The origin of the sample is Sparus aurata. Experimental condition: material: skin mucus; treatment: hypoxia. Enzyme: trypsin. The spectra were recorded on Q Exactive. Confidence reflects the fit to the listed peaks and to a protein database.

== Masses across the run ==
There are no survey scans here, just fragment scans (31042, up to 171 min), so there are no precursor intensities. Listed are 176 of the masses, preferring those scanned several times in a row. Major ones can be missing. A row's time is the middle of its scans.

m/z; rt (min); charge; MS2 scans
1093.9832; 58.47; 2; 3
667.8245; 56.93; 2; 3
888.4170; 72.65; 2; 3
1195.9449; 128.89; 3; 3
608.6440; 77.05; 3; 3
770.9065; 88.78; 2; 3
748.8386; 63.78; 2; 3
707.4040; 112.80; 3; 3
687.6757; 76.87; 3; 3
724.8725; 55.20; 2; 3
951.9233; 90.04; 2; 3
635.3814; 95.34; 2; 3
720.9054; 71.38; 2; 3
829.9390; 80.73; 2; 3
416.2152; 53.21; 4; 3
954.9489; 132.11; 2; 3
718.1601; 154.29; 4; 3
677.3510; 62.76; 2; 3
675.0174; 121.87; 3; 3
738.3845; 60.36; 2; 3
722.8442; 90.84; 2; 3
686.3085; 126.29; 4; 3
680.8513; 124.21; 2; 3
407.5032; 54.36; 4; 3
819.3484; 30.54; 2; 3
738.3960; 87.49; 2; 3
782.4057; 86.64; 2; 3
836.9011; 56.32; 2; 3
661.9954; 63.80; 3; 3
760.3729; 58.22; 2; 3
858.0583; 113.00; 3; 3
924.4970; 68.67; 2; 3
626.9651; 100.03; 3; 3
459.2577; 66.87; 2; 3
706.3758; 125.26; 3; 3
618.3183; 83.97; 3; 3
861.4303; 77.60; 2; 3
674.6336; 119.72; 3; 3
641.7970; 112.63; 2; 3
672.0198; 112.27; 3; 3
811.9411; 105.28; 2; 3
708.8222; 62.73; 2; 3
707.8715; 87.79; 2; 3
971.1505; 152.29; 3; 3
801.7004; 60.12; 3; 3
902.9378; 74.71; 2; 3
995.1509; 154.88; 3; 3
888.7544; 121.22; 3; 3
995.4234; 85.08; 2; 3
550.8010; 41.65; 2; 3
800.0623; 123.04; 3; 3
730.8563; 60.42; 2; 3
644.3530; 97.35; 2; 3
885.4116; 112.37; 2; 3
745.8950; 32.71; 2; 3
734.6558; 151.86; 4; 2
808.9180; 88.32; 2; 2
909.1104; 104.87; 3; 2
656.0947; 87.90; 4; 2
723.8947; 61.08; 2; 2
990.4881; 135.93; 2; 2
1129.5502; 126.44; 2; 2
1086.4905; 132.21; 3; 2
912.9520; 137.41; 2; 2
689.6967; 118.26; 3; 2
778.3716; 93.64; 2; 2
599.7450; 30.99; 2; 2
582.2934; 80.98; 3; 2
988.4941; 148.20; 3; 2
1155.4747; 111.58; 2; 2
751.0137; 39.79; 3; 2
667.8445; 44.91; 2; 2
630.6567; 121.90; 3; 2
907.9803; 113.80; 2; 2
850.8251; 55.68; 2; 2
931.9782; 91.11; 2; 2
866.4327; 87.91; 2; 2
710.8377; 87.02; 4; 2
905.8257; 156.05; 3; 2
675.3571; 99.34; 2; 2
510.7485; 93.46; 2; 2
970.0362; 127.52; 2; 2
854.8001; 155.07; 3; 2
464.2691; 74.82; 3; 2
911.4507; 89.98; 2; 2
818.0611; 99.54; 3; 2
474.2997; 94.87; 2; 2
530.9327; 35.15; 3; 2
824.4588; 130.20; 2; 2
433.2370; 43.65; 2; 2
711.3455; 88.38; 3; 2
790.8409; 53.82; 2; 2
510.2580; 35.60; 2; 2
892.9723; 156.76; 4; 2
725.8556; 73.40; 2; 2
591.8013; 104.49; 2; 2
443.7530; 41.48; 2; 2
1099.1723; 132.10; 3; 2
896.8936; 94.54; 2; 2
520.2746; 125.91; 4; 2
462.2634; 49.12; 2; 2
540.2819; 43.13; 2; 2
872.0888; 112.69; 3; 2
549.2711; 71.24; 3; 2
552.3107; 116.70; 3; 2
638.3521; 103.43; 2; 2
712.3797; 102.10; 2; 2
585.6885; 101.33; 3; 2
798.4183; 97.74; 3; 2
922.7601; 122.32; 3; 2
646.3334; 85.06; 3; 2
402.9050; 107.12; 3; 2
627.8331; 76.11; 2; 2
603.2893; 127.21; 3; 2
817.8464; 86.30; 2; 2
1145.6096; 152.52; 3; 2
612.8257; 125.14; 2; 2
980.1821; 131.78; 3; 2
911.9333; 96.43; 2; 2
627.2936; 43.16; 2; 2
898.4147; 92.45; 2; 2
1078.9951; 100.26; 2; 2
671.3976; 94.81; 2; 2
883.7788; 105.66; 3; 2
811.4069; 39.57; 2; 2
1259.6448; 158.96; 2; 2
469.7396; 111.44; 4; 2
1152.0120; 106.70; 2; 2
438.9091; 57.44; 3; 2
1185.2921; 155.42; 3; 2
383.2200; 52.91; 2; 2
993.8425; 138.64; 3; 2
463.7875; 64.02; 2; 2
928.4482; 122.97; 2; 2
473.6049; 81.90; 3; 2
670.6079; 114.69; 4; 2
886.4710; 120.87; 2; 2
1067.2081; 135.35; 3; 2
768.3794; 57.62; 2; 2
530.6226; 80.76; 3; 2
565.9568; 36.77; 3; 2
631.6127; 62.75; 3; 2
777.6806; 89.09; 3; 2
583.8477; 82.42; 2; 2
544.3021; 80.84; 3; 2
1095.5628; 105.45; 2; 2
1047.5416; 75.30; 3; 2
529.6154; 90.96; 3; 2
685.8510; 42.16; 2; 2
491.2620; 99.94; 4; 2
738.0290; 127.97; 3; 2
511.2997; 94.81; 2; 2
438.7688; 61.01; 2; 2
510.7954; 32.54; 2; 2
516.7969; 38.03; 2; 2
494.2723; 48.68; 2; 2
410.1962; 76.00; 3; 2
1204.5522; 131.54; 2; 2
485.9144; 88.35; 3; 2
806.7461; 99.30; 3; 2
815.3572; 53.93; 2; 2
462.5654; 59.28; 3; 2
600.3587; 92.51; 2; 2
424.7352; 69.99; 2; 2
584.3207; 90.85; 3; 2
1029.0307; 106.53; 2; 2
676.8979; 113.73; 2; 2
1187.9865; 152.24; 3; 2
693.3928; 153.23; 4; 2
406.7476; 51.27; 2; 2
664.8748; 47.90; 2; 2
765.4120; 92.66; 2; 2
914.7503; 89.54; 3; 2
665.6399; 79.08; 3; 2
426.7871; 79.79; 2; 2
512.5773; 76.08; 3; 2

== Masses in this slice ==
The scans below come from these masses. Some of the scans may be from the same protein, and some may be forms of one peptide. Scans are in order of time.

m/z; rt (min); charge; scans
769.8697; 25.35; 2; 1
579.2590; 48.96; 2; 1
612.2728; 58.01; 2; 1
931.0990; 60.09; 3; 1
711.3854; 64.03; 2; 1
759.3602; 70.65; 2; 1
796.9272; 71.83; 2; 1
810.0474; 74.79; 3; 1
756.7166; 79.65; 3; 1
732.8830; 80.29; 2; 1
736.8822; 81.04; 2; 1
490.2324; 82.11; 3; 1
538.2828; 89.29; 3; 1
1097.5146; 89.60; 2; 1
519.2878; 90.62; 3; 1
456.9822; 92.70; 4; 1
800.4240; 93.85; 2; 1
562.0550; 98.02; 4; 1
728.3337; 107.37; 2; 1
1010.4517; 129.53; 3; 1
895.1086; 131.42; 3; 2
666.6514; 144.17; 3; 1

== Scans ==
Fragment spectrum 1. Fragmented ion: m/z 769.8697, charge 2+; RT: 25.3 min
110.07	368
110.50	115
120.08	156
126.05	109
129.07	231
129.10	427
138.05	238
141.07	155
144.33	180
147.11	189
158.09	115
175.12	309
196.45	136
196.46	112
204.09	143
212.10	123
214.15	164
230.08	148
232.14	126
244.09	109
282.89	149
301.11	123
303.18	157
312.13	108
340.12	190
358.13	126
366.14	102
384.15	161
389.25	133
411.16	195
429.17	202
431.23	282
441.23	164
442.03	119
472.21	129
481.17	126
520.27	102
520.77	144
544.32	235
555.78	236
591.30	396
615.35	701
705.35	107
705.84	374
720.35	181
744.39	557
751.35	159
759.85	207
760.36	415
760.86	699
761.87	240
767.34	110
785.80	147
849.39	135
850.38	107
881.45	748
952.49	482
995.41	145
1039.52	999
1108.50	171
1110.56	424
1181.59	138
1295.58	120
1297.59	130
Candidates, best first:
1. GAGGDAASAHEALQAGR	0.99
Annotated peaks: 1039.52 [y10] | 881.45 [y8] | 615.35 [y6] | 760.86 [parent-H2O(2+)] | 744.39 [y7] | 952.49 [y9] | 1110.56 [y11] | 591.30 [y12(2+)] | 705.84 [y15(2+)] | 110.07 [imm H] | 175.12 [y1] | 431.23 [y4] | 555.78 [y11(2+)] | 544.32 [y5] | 129.07 [b2] | 429.17 [b6] | 411.16 [b6-H2O] | 340.12 [b5-H2O] | 1108.50 [b13] | 441.23 [y8(2+)] | 303.18 [y3] | 230.08 [internal GGD] | 995.41 [b12] | 1181.59 [y12] | 358.13 [b5] | 232.14 [y2] | 301.11 [internal AGGD] | 158.09 [a3] | 244.09 [internal GDA] | 520.27 [y10(2+)]

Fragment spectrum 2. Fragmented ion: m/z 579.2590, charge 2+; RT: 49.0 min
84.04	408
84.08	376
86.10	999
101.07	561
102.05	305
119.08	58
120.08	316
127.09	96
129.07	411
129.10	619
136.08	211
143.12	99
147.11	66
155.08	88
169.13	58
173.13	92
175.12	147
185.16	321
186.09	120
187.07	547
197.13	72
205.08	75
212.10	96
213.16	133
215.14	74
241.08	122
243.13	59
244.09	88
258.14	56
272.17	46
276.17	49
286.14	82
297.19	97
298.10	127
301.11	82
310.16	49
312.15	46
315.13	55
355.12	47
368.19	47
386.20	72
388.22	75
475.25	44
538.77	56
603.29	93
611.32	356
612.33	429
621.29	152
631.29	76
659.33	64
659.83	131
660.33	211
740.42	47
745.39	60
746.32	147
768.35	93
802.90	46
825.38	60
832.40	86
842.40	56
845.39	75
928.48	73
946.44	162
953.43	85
Candidates, best first:
1. KFTEDFGQEG	0.90
Annotated peaks: 101.07 [imm Q] | 187.07 [y2-H2O] | 84.04 [imm E-H2O] | 84.08 [imm K-NH3] | 120.08 [imm F] | 102.05 [imm E] | 621.29 [b5] | 768.35 [b6] | 953.43 [b8] | 205.08 [y2] | 825.38 [b7] | 315.13 [y3-H2O] | 276.17 [b2]
Looks chimeric with: VLTVDNMNPR, charge 2, m/z 579.80; its peaks: 175.12 [y1] | 213.16 [b2] | 272.17 [y2] | 631.29 [y5] | 746.32 [y6] | 845.39 [y7] | 946.44 [y8]

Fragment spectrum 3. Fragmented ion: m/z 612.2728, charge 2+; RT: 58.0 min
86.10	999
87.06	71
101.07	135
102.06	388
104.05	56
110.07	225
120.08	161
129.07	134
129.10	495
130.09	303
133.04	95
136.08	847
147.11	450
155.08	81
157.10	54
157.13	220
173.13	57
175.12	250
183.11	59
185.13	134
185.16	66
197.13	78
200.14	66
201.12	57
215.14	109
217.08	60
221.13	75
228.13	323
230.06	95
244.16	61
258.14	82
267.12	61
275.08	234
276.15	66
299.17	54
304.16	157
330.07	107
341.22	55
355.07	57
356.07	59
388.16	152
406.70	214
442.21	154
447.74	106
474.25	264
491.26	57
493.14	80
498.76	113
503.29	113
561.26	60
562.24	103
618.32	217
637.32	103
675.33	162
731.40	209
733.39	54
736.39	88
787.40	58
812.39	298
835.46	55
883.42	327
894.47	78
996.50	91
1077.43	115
Candidates, best first:
1. C(pyrocam)GEYLDRAEK	0.70
Annotated peaks: 86.10 [imm L/I] | 136.08 [imm Y] | 129.10 [y1-H2O] | 147.11 [y1] | 102.06 [imm E] | 130.09 [y1-NH3] | 618.32 [y5] | 731.40 [y6] | 1077.43 [b9] | 503.29 [y4] | 330.07 [b3] | 447.74 [y7(2+)] | 258.14 [y2-H2O] | 493.14 [b4] | 894.47 [y7] | 276.15 [y2]

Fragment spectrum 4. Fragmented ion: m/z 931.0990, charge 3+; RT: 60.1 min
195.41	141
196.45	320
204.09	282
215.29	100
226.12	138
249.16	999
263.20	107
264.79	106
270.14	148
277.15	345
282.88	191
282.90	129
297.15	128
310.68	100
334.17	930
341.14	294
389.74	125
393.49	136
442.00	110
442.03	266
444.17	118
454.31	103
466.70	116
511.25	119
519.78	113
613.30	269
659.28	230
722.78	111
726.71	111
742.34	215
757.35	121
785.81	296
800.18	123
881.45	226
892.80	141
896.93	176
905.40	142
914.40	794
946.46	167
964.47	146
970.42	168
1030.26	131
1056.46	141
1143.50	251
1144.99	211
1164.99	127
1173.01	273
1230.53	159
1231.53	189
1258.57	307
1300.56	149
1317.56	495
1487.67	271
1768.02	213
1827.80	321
Candidates, best first:
1. LYGLGSGSTQPQN(deam)GISSSGQEETNNKH	0.85
Annotated peaks: 249.16 [a2] | 334.17 [b3] | 914.40 [y17(2+)] | 1317.56 [y12] | 277.15 [b2] | 1827.80 [y17] | 341.14 [internal PQN(deam)] | 1173.01 [y23(2+)] | 1487.67 [y14] | 613.30 [y5] | 1143.50 [y10] | 659.28 [y12(2+)] | 742.34 [y6] | 1231.53 [y11 isotope] | 946.46 [b10-H2O] | 1230.53 [y11] | 964.47 [b10] | 905.40 [y17-H2O(2+)] | 1056.46 [y9] | 226.12 [internal QP] | 511.25 [internal PQN(deam)GI] | 444.17 [internal GQEE]

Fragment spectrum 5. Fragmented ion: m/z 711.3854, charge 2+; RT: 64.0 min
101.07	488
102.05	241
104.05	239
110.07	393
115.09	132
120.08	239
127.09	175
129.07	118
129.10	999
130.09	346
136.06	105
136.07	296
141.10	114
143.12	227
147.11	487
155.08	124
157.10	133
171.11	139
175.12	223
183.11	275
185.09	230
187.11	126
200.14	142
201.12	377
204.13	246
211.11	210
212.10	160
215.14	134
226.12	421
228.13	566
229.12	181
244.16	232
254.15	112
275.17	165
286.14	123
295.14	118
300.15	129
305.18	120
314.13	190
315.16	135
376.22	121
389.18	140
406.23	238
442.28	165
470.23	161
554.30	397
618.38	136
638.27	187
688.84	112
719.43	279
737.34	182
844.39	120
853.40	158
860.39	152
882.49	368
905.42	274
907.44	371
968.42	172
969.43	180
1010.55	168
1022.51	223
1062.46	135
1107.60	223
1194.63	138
Candidates, best first:
1. LNSPQYTLVTTGK	0.99
Annotated peaks: 129.10 [y1-H2O] | 228.13 [b2] | 101.07 [imm Q] | 147.11 [y1] | 554.30 [y10(2+)] | 882.49 [y8] | 130.09 [y1-NH3] | 136.07 [imm Y] | 719.43 [y7] | 204.13 [y2] | 406.23 [y4] | 1107.60 [y10] | 211.11 [b2-NH3] | 1010.55 [y9] | 200.14 [a2] | 389.18 [internal PQY] | 1194.63 [y11] | 618.38 [y6] | 315.16 [b3] | 187.11 [y2-NH3] | 305.18 [y3]

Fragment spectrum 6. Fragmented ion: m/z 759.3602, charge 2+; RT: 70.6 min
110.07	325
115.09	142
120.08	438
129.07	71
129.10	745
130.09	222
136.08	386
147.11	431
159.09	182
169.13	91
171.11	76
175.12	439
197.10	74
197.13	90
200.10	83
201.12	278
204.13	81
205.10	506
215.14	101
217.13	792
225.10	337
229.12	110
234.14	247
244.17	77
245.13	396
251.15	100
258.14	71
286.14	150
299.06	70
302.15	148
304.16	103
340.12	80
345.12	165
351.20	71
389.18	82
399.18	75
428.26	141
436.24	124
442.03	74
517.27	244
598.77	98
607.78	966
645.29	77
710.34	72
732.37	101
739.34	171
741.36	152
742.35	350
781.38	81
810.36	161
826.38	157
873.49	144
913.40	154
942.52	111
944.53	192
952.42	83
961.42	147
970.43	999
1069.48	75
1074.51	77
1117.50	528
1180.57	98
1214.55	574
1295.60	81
Candidates, best first:
1. FGVPFGSSSSETTSK	0.99
Annotated peaks: 970.43 [y10] | 607.78 [y12(2+)] | 217.13 [internal PF-CO] | 129.10 [y1-H2O] | 1214.55 [y12] | 1117.50 [y11] | 205.10 [b2] | 120.08 [imm F] | 147.11 [y1] | 245.13 [internal PF] | 234.14 [y2] | 130.09 [y1-NH3] | 739.34 [y7] | 826.38 [y8] | 913.40 [y9] | 302.15 [internal PFG] | 436.24 [y4] | 304.16 [b3] | 598.77 [y12-H2O(2+)] | 169.13 [internal VP-CO] | 197.13 [internal VP] | 952.42 [y10-H2O] | 389.18 [internal PFGS] | 1295.60 [y13-H2O]

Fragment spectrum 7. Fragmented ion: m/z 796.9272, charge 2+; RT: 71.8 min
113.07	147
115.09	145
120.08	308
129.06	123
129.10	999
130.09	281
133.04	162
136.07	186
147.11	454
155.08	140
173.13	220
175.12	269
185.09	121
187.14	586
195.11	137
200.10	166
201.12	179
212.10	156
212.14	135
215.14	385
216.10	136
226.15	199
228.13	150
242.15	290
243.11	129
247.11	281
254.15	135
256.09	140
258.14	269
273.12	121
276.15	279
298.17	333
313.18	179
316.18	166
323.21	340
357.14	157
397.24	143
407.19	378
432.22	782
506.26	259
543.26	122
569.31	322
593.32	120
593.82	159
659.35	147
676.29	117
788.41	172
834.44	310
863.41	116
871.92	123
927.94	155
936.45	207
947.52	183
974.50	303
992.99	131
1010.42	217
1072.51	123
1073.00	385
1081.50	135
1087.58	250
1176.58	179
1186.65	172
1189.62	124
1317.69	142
Candidates, best first:
1. KFQNQLSGAIVMEK	0.99
Annotated peaks: 129.10 [y1-H2O] | 147.11 [y1] | 407.19 [y3] | 834.44 [y8] | 120.08 [imm F] | 974.50 [b9] | 242.15 [internal GAI] | 130.09 [y1-NH3] | 276.15 [y2] | 258.14 [y2-H2O] | 506.26 [y4] | 1087.58 [b10] | 947.52 [y9] | 1186.65 [b11] | 788.41 [parent-NH3(2+)] | 659.35 [b12(2+)] | 1317.69 [b12] | 216.10 [internal SGA] | 1189.62 [y11]

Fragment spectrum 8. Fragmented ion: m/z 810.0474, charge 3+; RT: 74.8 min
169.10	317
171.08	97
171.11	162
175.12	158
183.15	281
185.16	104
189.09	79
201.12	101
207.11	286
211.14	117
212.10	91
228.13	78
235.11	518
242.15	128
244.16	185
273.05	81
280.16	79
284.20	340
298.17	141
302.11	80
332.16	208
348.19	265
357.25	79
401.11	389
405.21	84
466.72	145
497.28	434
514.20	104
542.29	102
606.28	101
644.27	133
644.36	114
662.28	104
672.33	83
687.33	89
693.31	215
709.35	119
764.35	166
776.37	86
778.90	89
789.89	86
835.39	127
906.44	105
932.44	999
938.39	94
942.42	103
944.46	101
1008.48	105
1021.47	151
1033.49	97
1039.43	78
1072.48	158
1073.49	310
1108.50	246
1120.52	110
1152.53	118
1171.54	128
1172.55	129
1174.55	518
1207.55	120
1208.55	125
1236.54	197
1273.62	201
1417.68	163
Candidates, best first:
1. STMSSSVPAYPLSSTPAASSGGSGGGK	0.90
Annotated peaks: 932.44 [y12] | 1108.50 [b11] | 693.31 [y9] | 332.16 [internal PAY] | 764.35 [y10] | 1417.68 [y17] | 466.72 [y12(2+)] | 298.17 [internal PLS] | 835.39 [y11] | 1208.55 [y15 isotope] | 1207.55 [y15] | 709.35 [y17(2+)] | 1120.52 [y14] | 662.28 [b7-H2O] | 542.29 [internal PAYPL] | 606.28 [y8] | 171.08 [b2-H2O] | 1033.49 [y13] | 405.21 [y5] | 302.11 [b3-H2O] | 189.09 [b2] | 280.16 [internal PLS-H2O]

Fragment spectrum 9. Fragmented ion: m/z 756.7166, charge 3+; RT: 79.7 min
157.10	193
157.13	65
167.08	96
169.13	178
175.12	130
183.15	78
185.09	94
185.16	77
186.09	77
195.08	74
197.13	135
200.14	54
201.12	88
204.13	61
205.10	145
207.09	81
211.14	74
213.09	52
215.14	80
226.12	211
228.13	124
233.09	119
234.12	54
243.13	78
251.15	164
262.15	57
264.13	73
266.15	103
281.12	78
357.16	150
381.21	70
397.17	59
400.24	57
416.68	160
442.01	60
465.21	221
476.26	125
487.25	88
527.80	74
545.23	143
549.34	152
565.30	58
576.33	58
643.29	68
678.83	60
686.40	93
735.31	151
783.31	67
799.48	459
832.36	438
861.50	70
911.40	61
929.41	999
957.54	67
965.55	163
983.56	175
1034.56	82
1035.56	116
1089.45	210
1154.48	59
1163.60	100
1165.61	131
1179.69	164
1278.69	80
Candidates, best first:
1. LHPQPLLPSPVC(cam)PPPSDSSDK	0.90
Annotated peaks: 929.41 [y9] | 799.48 [b7] | 832.36 [y8] | 465.21 [y9(2+)] | 226.12 [internal PQ] | 1089.45 [y10] | 157.10 [internal PS-CO] | 169.13 [internal PV-CO] | 983.56 [b9] | 251.15 [b2] | 1179.69 [b11] | 965.55 [b9-H2O] | 416.68 [y8(2+)] | 549.34 [internal PQPLL] | 735.31 [y7] | 357.16 [internal PVC(cam)] | 545.23 [y10(2+)] | 197.13 [internal PV] | 476.26 [b4] | 167.08 [internal PS-H2O] | 185.09 [internal PS] | 686.40 [b6] | 183.15 [internal PL-CO] | 211.14 [internal PL] | 381.21 [internal PSPV] | 643.29 [y12(2+)] | 911.40 [y9-H2O] | 397.17 [internal PPSD] | 400.24 [b7(2+)]

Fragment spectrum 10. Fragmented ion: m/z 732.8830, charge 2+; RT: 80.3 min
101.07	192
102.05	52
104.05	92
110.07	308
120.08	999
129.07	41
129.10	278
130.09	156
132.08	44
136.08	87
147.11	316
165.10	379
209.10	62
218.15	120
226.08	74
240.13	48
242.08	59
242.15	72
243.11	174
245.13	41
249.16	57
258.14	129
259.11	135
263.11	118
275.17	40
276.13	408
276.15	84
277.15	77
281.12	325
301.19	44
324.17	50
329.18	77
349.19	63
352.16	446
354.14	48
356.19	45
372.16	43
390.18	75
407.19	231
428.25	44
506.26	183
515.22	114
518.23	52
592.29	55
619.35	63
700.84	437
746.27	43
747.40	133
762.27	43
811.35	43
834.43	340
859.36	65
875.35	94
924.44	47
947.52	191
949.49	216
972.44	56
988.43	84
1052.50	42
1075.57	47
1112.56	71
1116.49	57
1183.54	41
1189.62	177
Against scan 7, the neutral mass is about 128.09 Da lighter. The peaks in common include scan 7's y1, y2, y3, y4, y8 and y9.
Candidates, best first:
1. FQNQLSGAIVMEK	0.99
Annotated peaks: 120.08 [imm F] | 276.13 [b2] | 834.43 [y8] | 147.11 [y1] | 129.10 [y1-H2O] | 407.19 [y3] | 101.07 [imm Q] | 947.52 [y9] | 506.26 [y4] | 243.11 [internal QN] | 130.09 [y1-NH3] | 259.11 [b2-NH3] | 747.40 [y7] | 258.14 [y2-H2O] | 104.05 [imm M] | 276.15 [y2] | 329.18 [internal QLS] | 390.18 [b3] | 242.15 [internal QL] | 619.35 [y5] | 518.23 [b4] | 102.05 [imm E] | 1075.57 [y10] | 356.19 [internal NQL] | 372.16 [b3-H2O] | 129.07 [internal GA]

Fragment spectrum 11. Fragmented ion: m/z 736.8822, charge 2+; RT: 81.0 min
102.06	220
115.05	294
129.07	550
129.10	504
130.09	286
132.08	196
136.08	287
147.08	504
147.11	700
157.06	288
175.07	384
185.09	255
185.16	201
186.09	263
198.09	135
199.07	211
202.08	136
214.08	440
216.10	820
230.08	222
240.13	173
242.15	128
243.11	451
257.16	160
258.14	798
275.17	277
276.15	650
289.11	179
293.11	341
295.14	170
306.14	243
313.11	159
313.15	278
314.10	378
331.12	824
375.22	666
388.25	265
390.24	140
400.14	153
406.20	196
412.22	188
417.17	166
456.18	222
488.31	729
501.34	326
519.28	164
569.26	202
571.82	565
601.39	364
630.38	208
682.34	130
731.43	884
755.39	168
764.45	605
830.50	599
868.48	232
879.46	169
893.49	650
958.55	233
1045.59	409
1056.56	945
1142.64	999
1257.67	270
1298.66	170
Candidates, best first:
1. TNDPSQVTELLQK	0.99
Annotated peaks: 1142.64 [y10] | 731.43 [y6] | 331.12 [b3] | 216.10 [b2] | 258.14 [y2-NH3] | 147.11 [y1] | 830.50 [y7] | 571.82 [y10(2+)] | 129.10 [y1-H2O] | 1045.59 [y9] | 314.10 [b3-NH3] | 501.34 [y4] | 130.09 [y1-NH3] | 313.15 [internal PSQ] | 275.17 [y2] | 1257.67 [y11] | 388.25 [y3] | 185.09 [internal PS] | 958.55 [y8] | 230.08 [internal ND] | 102.06 [imm E] | 199.07 [b2-NH3] | 630.38 [y5] | 412.22 [internal PSQV] | 295.14 [internal PSQ-H2O] | 257.16 [y2-H2O] | 313.11 [b3-H2O] | 202.08 [internal ND-CO] | 198.09 [b2-H2O] | 242.15 [internal LQ]

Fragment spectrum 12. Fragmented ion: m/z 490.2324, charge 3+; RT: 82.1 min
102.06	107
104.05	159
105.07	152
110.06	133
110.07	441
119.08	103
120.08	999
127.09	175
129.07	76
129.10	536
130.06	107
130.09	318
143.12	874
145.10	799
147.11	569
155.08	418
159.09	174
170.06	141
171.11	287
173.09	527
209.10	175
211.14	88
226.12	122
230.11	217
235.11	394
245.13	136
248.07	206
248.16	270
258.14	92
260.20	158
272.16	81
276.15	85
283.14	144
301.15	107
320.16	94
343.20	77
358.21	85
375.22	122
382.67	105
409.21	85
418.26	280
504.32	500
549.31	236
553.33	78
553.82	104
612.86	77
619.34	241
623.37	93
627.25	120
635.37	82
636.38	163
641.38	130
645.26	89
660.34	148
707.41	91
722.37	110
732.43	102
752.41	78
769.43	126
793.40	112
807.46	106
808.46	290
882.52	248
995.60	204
Candidates, best first:
1. DFAHSSFQMGLTK	0.90
Annotated peaks: 120.08 [imm F] | 147.11 [y1] | 129.10 [y1-H2O] | 110.07 [imm H] | 235.11 [a2] | 130.09 [y1-NH3] | 418.26 [y4] | 248.16 [y2] | 549.31 [y5] | 104.05 [imm M] | 660.34 [y6-NH3] | 627.25 [b6-H2O] | 645.26 [b6] | 272.16 [internal GLT]
Looks chimeric with: ATATQLLQHPFIK, charge 3, m/z 489.95; its peaks: 173.09 [b2] | 260.20 [y2] | 504.32 [y4] | 641.38 [y5] | 769.43 [y6] | 882.52 [y7] | 995.60 [y8]

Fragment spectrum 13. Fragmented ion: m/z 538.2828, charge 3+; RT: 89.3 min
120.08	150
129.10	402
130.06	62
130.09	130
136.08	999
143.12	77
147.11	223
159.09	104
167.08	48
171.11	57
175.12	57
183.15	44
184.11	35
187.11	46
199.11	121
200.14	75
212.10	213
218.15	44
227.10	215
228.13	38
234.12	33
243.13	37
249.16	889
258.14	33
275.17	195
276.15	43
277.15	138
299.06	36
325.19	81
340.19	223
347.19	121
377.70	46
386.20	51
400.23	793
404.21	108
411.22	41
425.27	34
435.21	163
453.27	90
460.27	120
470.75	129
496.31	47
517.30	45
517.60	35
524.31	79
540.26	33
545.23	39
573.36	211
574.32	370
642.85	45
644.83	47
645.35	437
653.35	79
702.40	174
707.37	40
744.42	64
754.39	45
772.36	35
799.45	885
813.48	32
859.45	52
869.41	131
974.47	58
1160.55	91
Candidates, best first:
1. PNIKWDDVAGLEGAK	0.99
Annotated peaks: 645.35 [y7] | 129.10 [y1-H2O] | 574.32 [y6] | 147.11 [y1] | 212.10 [b2] | 275.17 [y3] | 435.21 [b7(2+)] | 869.41 [b7] | 130.09 [y1-NH3] | 404.21 [y4] | 159.09 [imm W] | 1160.55 [y11] | 325.19 [b3] | 200.14 [y2-H2O] | 744.42 [y8] | 974.47 [y10] | 859.45 [y9] | 386.20 [y4-H2O] | 644.83 [y12(2+)] | 377.70 [b6(2+)] | 517.30 [y5] | 754.39 [b6] | 218.15 [y2] | 545.23 [internal KWDD] | 228.13 [internal VAG] | 184.11 [a2] | 540.26 [b10-NH3(2+)] | 258.14 [y3-NH3]

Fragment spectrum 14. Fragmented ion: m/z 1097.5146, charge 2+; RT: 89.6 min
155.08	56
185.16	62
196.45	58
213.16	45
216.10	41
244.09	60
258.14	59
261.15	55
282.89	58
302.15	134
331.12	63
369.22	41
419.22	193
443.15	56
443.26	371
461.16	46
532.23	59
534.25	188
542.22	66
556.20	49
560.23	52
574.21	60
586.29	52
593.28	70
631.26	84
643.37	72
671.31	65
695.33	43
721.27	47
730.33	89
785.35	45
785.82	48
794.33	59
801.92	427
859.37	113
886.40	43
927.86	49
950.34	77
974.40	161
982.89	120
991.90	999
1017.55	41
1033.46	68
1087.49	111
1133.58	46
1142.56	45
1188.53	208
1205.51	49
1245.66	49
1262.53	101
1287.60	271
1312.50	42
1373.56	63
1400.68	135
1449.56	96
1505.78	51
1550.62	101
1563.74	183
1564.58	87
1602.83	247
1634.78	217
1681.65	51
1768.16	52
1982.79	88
Candidates, best first:
1. DGSSGGVAYIVTIDEHSTEEK	0.99
Annotated peaks: 1287.60 [y11] | 1634.78 [y14] | 1188.53 [y10] | 1563.74 [y13] | 974.40 [y8] | 1400.68 [y12] | 859.37 [y7] | 1087.49 [y9] | 730.33 [y6] | 631.26 [b8] | 593.28 [y5] | 542.22 [b7-H2O] | 532.23 [a7] | 794.33 [b9] | 258.14 [y2-H2O] | 443.15 [b6-H2O] | 560.23 [b7] | 461.16 [b6] | 886.40 [b18-H2O(2+)]

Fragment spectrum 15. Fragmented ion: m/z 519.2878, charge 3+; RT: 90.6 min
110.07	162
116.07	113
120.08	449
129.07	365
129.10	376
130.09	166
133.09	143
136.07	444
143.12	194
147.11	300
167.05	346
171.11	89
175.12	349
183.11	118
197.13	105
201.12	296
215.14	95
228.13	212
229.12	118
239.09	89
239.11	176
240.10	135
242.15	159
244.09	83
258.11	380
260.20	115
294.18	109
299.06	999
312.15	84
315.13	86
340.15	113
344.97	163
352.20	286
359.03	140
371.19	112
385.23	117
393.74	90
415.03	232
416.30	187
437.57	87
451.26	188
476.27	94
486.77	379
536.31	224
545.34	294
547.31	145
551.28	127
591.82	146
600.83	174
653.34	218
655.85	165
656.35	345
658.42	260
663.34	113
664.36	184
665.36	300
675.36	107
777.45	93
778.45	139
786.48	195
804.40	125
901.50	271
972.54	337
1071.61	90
Candidates, best first:
1. GGLQEVADQLELKR	0.99
Annotated peaks: 486.77 [y8(2+)] | 175.12 [y1] | 656.35 [y11-NH3(2+)] | 972.54 [y8] | 545.34 [y4] | 901.50 [y7] | 658.42 [y5] | 536.31 [y9(2+)] | 228.13 [b3] | 786.48 [y6] | 451.26 [y7(2+)] | 416.30 [y3] | 600.83 [y10(2+)] | 655.85 [y11-H2O(2+)] | 591.82 [y10-H2O(2+)] | 385.23 [y6-NH3(2+)] | 393.74 [y6(2+)] | 1071.61 [y9] | 315.13 [internal ADQ]
Looks chimeric with: GAEILADAFK, charge 2, m/z 517.78; its peaks: 129.07 [b2] | 147.11 [y1] | 258.11 [b3] | 294.18 [y2] | 371.19 [b4] | 551.28 [y5] | 664.36 [y6] | 777.45 [y7]

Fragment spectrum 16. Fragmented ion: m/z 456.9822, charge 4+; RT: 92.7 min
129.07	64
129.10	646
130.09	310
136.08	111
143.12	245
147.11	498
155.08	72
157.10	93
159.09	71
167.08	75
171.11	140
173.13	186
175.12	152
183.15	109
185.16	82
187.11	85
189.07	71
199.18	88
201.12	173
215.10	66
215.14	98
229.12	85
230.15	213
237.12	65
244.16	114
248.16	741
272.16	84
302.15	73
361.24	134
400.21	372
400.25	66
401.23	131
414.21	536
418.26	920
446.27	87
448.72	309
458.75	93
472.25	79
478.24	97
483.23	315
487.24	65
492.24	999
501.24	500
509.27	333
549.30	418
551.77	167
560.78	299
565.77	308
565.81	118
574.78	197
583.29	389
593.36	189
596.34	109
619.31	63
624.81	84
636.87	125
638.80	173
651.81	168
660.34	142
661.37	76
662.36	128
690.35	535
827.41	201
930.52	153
Compared with scan 12, the neutral mass is about 356.22 Da heavier. Recurring here: scan 12's y1, y2, y4 and y5.
Candidates, best first:
1. SIRDFAHSSFQMGLTK	0.99
Annotated peaks: 492.24 [b9-H2O(2+)] | 418.26 [y4] | 248.16 [y2] | 129.10 [y1-H2O] | 414.21 [b7(2+)] | 690.35 [b6] | 501.24 [b9(2+)] | 147.11 [y1] | 549.30 [y5] | 130.09 [y1-NH3] | 448.72 [b8-H2O(2+)] | 565.77 [b10-H2O(2+)] | 143.12 [internal GL-CO] | 230.15 [y2-H2O] | 827.41 [b7] | 574.78 [b10(2+)] | 173.13 [a2] | 638.80 [b11(2+)] | 201.12 [b2] | 660.34 [y6-NH3] | 171.11 [internal GL] | 361.24 [y3] | 401.23 [y4-NH3] | 662.36 [a6] | 215.14 [internal LT] | 272.16 [internal GLT] | 472.25 [b4] | 302.15 [internal MGL] | 189.07 [internal MG] | 400.25 [y4-H2O] | 619.31 [b5]

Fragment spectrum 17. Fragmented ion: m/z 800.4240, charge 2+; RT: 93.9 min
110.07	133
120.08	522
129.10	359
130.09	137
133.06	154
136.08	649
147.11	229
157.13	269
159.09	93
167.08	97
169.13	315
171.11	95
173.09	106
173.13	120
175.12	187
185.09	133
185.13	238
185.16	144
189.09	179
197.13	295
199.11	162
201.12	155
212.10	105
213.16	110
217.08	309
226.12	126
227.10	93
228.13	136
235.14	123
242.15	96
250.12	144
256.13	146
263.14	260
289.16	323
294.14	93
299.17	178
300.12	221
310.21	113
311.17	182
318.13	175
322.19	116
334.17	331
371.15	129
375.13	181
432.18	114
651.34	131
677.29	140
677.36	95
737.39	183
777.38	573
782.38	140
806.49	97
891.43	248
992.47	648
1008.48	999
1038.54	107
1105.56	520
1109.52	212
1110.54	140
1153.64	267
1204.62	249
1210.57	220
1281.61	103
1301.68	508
Candidates, best first:
1. ALNPVITNPIYDNR	0.90
Annotated peaks: 136.08 [imm Y] | 992.47 [y8] | 777.38 [y6] | 1105.56 [y9] | 1301.68 [y11] | 289.16 [y2] | 157.13 [a2] | 1204.62 [y10] | 891.43 [y7] | 185.13 [b2] | 175.12 [y1] | 311.17 [internal NPV] | 299.17 [b3] | 651.34 [y11(2+)] | 310.21 [internal PVI]

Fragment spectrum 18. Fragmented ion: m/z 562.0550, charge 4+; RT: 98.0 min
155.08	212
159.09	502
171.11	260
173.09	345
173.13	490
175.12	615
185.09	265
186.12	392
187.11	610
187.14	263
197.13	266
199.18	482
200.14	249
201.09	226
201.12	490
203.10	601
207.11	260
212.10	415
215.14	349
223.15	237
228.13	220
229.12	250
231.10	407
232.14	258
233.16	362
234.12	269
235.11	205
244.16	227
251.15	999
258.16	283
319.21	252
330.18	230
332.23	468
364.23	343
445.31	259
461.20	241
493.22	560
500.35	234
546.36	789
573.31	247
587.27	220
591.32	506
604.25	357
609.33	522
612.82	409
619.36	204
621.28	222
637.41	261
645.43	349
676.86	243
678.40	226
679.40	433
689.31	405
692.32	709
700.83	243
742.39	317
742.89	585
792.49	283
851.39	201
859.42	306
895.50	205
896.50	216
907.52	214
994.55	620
Candidates, best first:
1. LHLGSTPNSLTESDFVTLGKK isolated at M+1	0.98
Annotated peaks: 251.15 [b2] | 546.36 [y5] | 994.55 [y9] | 609.33 [b6] | 591.32 [b6-H2O] | 332.23 [y3] | 612.82 [y11(2+)] | 645.43 [y6] | 364.23 [b3] | 792.49 [y7] | 445.31 [y4] | 223.15 [a2] | 907.52 [y8]

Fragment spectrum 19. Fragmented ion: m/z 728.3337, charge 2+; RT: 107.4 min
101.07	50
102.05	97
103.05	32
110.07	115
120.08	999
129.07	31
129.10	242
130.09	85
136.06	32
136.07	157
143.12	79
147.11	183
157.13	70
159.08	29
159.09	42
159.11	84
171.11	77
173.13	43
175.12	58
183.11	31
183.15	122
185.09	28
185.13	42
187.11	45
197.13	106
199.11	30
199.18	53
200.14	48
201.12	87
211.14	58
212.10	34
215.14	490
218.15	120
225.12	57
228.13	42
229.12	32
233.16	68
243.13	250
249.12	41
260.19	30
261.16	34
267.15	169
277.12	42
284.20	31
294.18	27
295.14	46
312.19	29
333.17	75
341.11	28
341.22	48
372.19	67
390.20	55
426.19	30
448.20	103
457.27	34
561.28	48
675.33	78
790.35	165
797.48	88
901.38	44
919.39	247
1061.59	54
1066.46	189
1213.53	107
Candidates, best first:
1. ELFFEDNIDDAK	0.99
Annotated peaks: 120.08 [imm F] | 215.14 [a2] | 243.13 [b2] | 919.39 [y8] | 129.10 [y1-H2O] | 1066.46 [y9] | 147.11 [y1] | 267.15 [internal FF-CO] | 790.35 [y7] | 218.15 [y2] | 1213.53 [y10] | 448.20 [y4] | 102.05 [a1] | 201.12 [y2-NH3] | 130.09 [y1-NH3] | 675.33 [y6] | 333.17 [y3] | 233.16 [internal LF-CO] | 372.19 [b3-H2O] | 225.12 [b2-H2O] | 390.20 [b3] | 561.28 [y5] | 200.14 [y2-H2O] | 295.14 [internal FF] | 901.38 [y8-H2O] | 277.12 [internal FE] | 228.13 [internal NI] | 249.12 [internal FE-CO] | 261.16 [internal LF] | 229.12 [internal ID]

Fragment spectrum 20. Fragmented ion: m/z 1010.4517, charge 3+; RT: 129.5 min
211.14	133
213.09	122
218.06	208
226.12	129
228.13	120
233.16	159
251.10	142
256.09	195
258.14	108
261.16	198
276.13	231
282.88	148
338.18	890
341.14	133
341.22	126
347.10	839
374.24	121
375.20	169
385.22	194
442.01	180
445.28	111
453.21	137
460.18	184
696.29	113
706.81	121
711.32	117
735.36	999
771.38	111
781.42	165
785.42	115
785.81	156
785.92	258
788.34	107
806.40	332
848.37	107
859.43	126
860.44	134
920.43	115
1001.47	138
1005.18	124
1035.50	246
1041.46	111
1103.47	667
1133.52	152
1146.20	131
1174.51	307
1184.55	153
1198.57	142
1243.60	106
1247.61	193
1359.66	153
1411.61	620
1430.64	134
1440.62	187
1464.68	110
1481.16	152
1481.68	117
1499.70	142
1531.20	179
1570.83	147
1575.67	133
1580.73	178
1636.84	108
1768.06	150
Candidates, best first:
1. DC(cam)ALSEVSVNDPQDGPFYTQAPGSEAFK	0.90
Annotated peaks: 735.36 [y7] | 347.10 [b3] | 806.40 [y8] | 1035.50 [y10] | 460.18 [b4] | 1198.57 [y11] | 1499.70 [y14] | 341.14 [internal DPQ] | 226.12 [internal APG] | 920.43 [y17(2+)]

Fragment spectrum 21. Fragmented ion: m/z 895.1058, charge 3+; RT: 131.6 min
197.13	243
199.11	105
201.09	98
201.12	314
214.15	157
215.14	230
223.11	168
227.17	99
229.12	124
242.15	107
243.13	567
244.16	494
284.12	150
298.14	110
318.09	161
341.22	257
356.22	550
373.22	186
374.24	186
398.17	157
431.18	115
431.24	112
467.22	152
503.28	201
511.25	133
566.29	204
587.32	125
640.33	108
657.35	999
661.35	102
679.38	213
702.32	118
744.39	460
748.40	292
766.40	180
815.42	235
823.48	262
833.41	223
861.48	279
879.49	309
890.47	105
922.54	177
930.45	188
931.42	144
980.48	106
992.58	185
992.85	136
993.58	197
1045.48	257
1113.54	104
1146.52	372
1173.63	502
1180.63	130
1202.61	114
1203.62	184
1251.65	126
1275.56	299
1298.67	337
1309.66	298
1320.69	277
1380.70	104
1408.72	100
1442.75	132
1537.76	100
Candidates, best first:
1. HTVEVLSLLSDDVETDDASPGENLK	0.99
Annotated peaks: 657.35 [y6] | 744.39 [y7] | 1146.52 [y11] | 201.12 [internal TV] | 879.49 [b8] | 1275.56 [y12] | 1309.66 [b12] | 748.40 [b7-H2O] | 861.48 [b8-H2O] | 1045.48 [y10] | 815.42 [y8] | 679.38 [b6] | 566.29 [b5] | 503.28 [y4] | 993.58 [b9 isotope] | 930.45 [y9] | 374.24 [y3] | 992.58 [b9] | 766.40 [b7] | 318.09 [internal SDD] | 398.17 [internal PGEN] | 467.22 [b4] | 284.12 [internal PGE] | 511.25 [internal PGENL] | 229.12 [internal VE] | 431.18 [internal LSDD] | 431.24 [b8-H2O(2+)] | 640.33 [y6-NH3] | 661.35 [b6-H2O] | 1537.76 [b14] | 1408.72 [b13] | 227.17 [internal LL]

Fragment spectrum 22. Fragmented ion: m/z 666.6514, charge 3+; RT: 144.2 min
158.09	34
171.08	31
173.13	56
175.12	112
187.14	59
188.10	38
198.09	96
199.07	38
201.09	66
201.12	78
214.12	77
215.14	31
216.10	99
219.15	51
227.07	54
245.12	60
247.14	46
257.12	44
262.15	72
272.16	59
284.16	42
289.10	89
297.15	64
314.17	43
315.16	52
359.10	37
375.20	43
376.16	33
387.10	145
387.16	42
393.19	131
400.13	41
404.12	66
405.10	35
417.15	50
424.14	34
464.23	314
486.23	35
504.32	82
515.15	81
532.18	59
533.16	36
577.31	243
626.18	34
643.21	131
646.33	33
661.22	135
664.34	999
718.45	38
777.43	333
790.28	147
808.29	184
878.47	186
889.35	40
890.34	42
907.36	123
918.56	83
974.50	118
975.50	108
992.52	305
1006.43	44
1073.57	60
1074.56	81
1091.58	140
Candidates, best first:
1. EDC(cam)QQFVVNTLSLAMSR	0.99
Annotated peaks: 664.34 [y6] | 777.43 [y7] | 464.23 [y4] | 992.52 [y9] | 577.31 [y5] | 878.47 [y8] | 808.29 [b6] | 790.28 [b6-H2O] | 387.10 [b3-H2O] | 1091.58 [y10] | 661.22 [b5] | 393.19 [y3] | 643.21 [b5-H2O] | 907.36 [b7] | 974.50 [y9-H2O] | 175.12 [y1] | 975.50 [y9-NH3] | 216.10 [internal NT] | 198.09 [internal NT-H2O] | 289.10 [internal C(cam)Q] | 1074.56 [y10-NH3] | 515.15 [b4-H2O] | 201.12 [internal LS] | 214.12 [internal VN] | 262.15 [y2] | 404.12 [internal DC(cam)Q] | 297.15 [internal VNT-H2O] | 245.12 [y2-NH3] | 1073.57 [y10-H2O] | 532.18 [internal DC(cam)QQ] | 187.14 [internal TL-CO] | 272.16 [internal SLA] | 173.13 [internal LS-CO] | 227.07 [b2-H2O] | 315.16 [internal VNT] | 219.15 [internal FV-CO] | 417.15 [internal C(cam)QQ] | 247.14 [internal FV] | 1006.43 [b8] | 257.12 [internal QQ] | 375.20 [internal QFV] | 890.34 [b7-NH3] | 889.35 [b7-H2O] | 188.10 [internal NT-CO] | 533.16 [b4] | 405.10 [b3] | 158.09 [y1-NH3] | 646.33 [y6-H2O] | 376.16 [y3-NH3] | 215.14 [internal TL]

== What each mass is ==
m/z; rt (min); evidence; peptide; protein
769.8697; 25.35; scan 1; GAGGDAASAHEALQAGR; TRAPPC11
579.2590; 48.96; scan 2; KFTEDFGQEG; VPS4B
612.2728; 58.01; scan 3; C(pyrocam)GEYLDRAEK (uncertain); VPS4B, if the peptide is right
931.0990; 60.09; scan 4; LYGLGSGSTQPQN(deam)GISSSGQEETNNKH; CNOT8
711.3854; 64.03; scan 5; LNSPQYTLVTTGK; APOB
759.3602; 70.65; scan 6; FGVPFGSSSSETTSK; ptdss1b
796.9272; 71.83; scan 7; KFQNQLSGAIVMEK; VPS4B
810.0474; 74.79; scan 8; STMSSSVPAYPLSSTPAASSGGSGGGK; ptdss1b
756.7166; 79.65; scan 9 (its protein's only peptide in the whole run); LHPQPLLPSPVC(cam)PPPSDSSDK; ZC3H13 (rests on one peptide)
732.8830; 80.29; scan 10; FQNQLSGAIVMEK; VPS4B
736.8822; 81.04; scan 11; TNDPSQVTELLQK; a variant or close relative of AIG1-type G domain-containing protein (A0A671V8N3)
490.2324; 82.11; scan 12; DFAHSSFQMGLTK; IDH1
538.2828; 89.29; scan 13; PNIKWDDVAGLEGAK; VPS4B (or a close relative)
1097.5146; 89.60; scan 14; DGSSGGVAYIVTIDEHSTEEK; PSMB9
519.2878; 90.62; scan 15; GGLQEVADQLELKR; CNOT8
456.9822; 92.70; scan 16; SIRDFAHSSFQMGLTK; IDH1
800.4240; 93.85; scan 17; ALNPVITNPIYDNR; REL
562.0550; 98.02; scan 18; LHLGSTPNSLTESDFVTLGKK isolated at M+1; VPS4B
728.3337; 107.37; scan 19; ELFFEDNIDDAK; CNOT8
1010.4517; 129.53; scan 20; DC(cam)ALSEVSVNDPQDGPFYTQAPGSEAFK; APOB
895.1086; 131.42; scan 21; HTVEVLSLLSDDVETDDASPGENLK; a variant or close relative of gspt1l
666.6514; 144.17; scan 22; EDC(cam)QQFVVNTLSLAMSR; PSMB9

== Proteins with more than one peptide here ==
- Scans 2, 7, 10, 13 and 18: 5 peptides of vesicle-fusing ATPase (VPS4B, A0A671YY05). These scans cover residues 196-224, 393-413 and 516-525 of its 525 residues. 1 of the peptides could also come from a close relative. Scan 3 may belong here too.
- Scans 4, 15 and 19: 3 peptides of poly(A)-specific ribonuclease (CNOT8, A0A671TTC9). These scans cover residues 207-220, 243-254 and 259-285 of its 285 residues.
- Scans 5 and 20: 2 peptides of Apolipoprotein B (APOB, A0A671VIR8). These scans cover residues 88-115 and 2697-2709 of its 4385 residues.
- Scans 6 and 8: 2 peptides of Nuclear pore complex protein Nup153 (ptdss1b, A0A671U210). These scans cover residues 435-461 and 972-986 of its 1557 residues.
- Scans 12 and 16: 2 peptides of Isocitrate dehydrogenase [NADP] (IDH1, A0A671YFF8). These scans cover residues 193-208 of its 420 residues.
- Scans 14 and 22: 2 peptides of Proteasome subunit beta (PSMB9, A0A671XE06). These scans cover residues 167-204 of its 217 residues.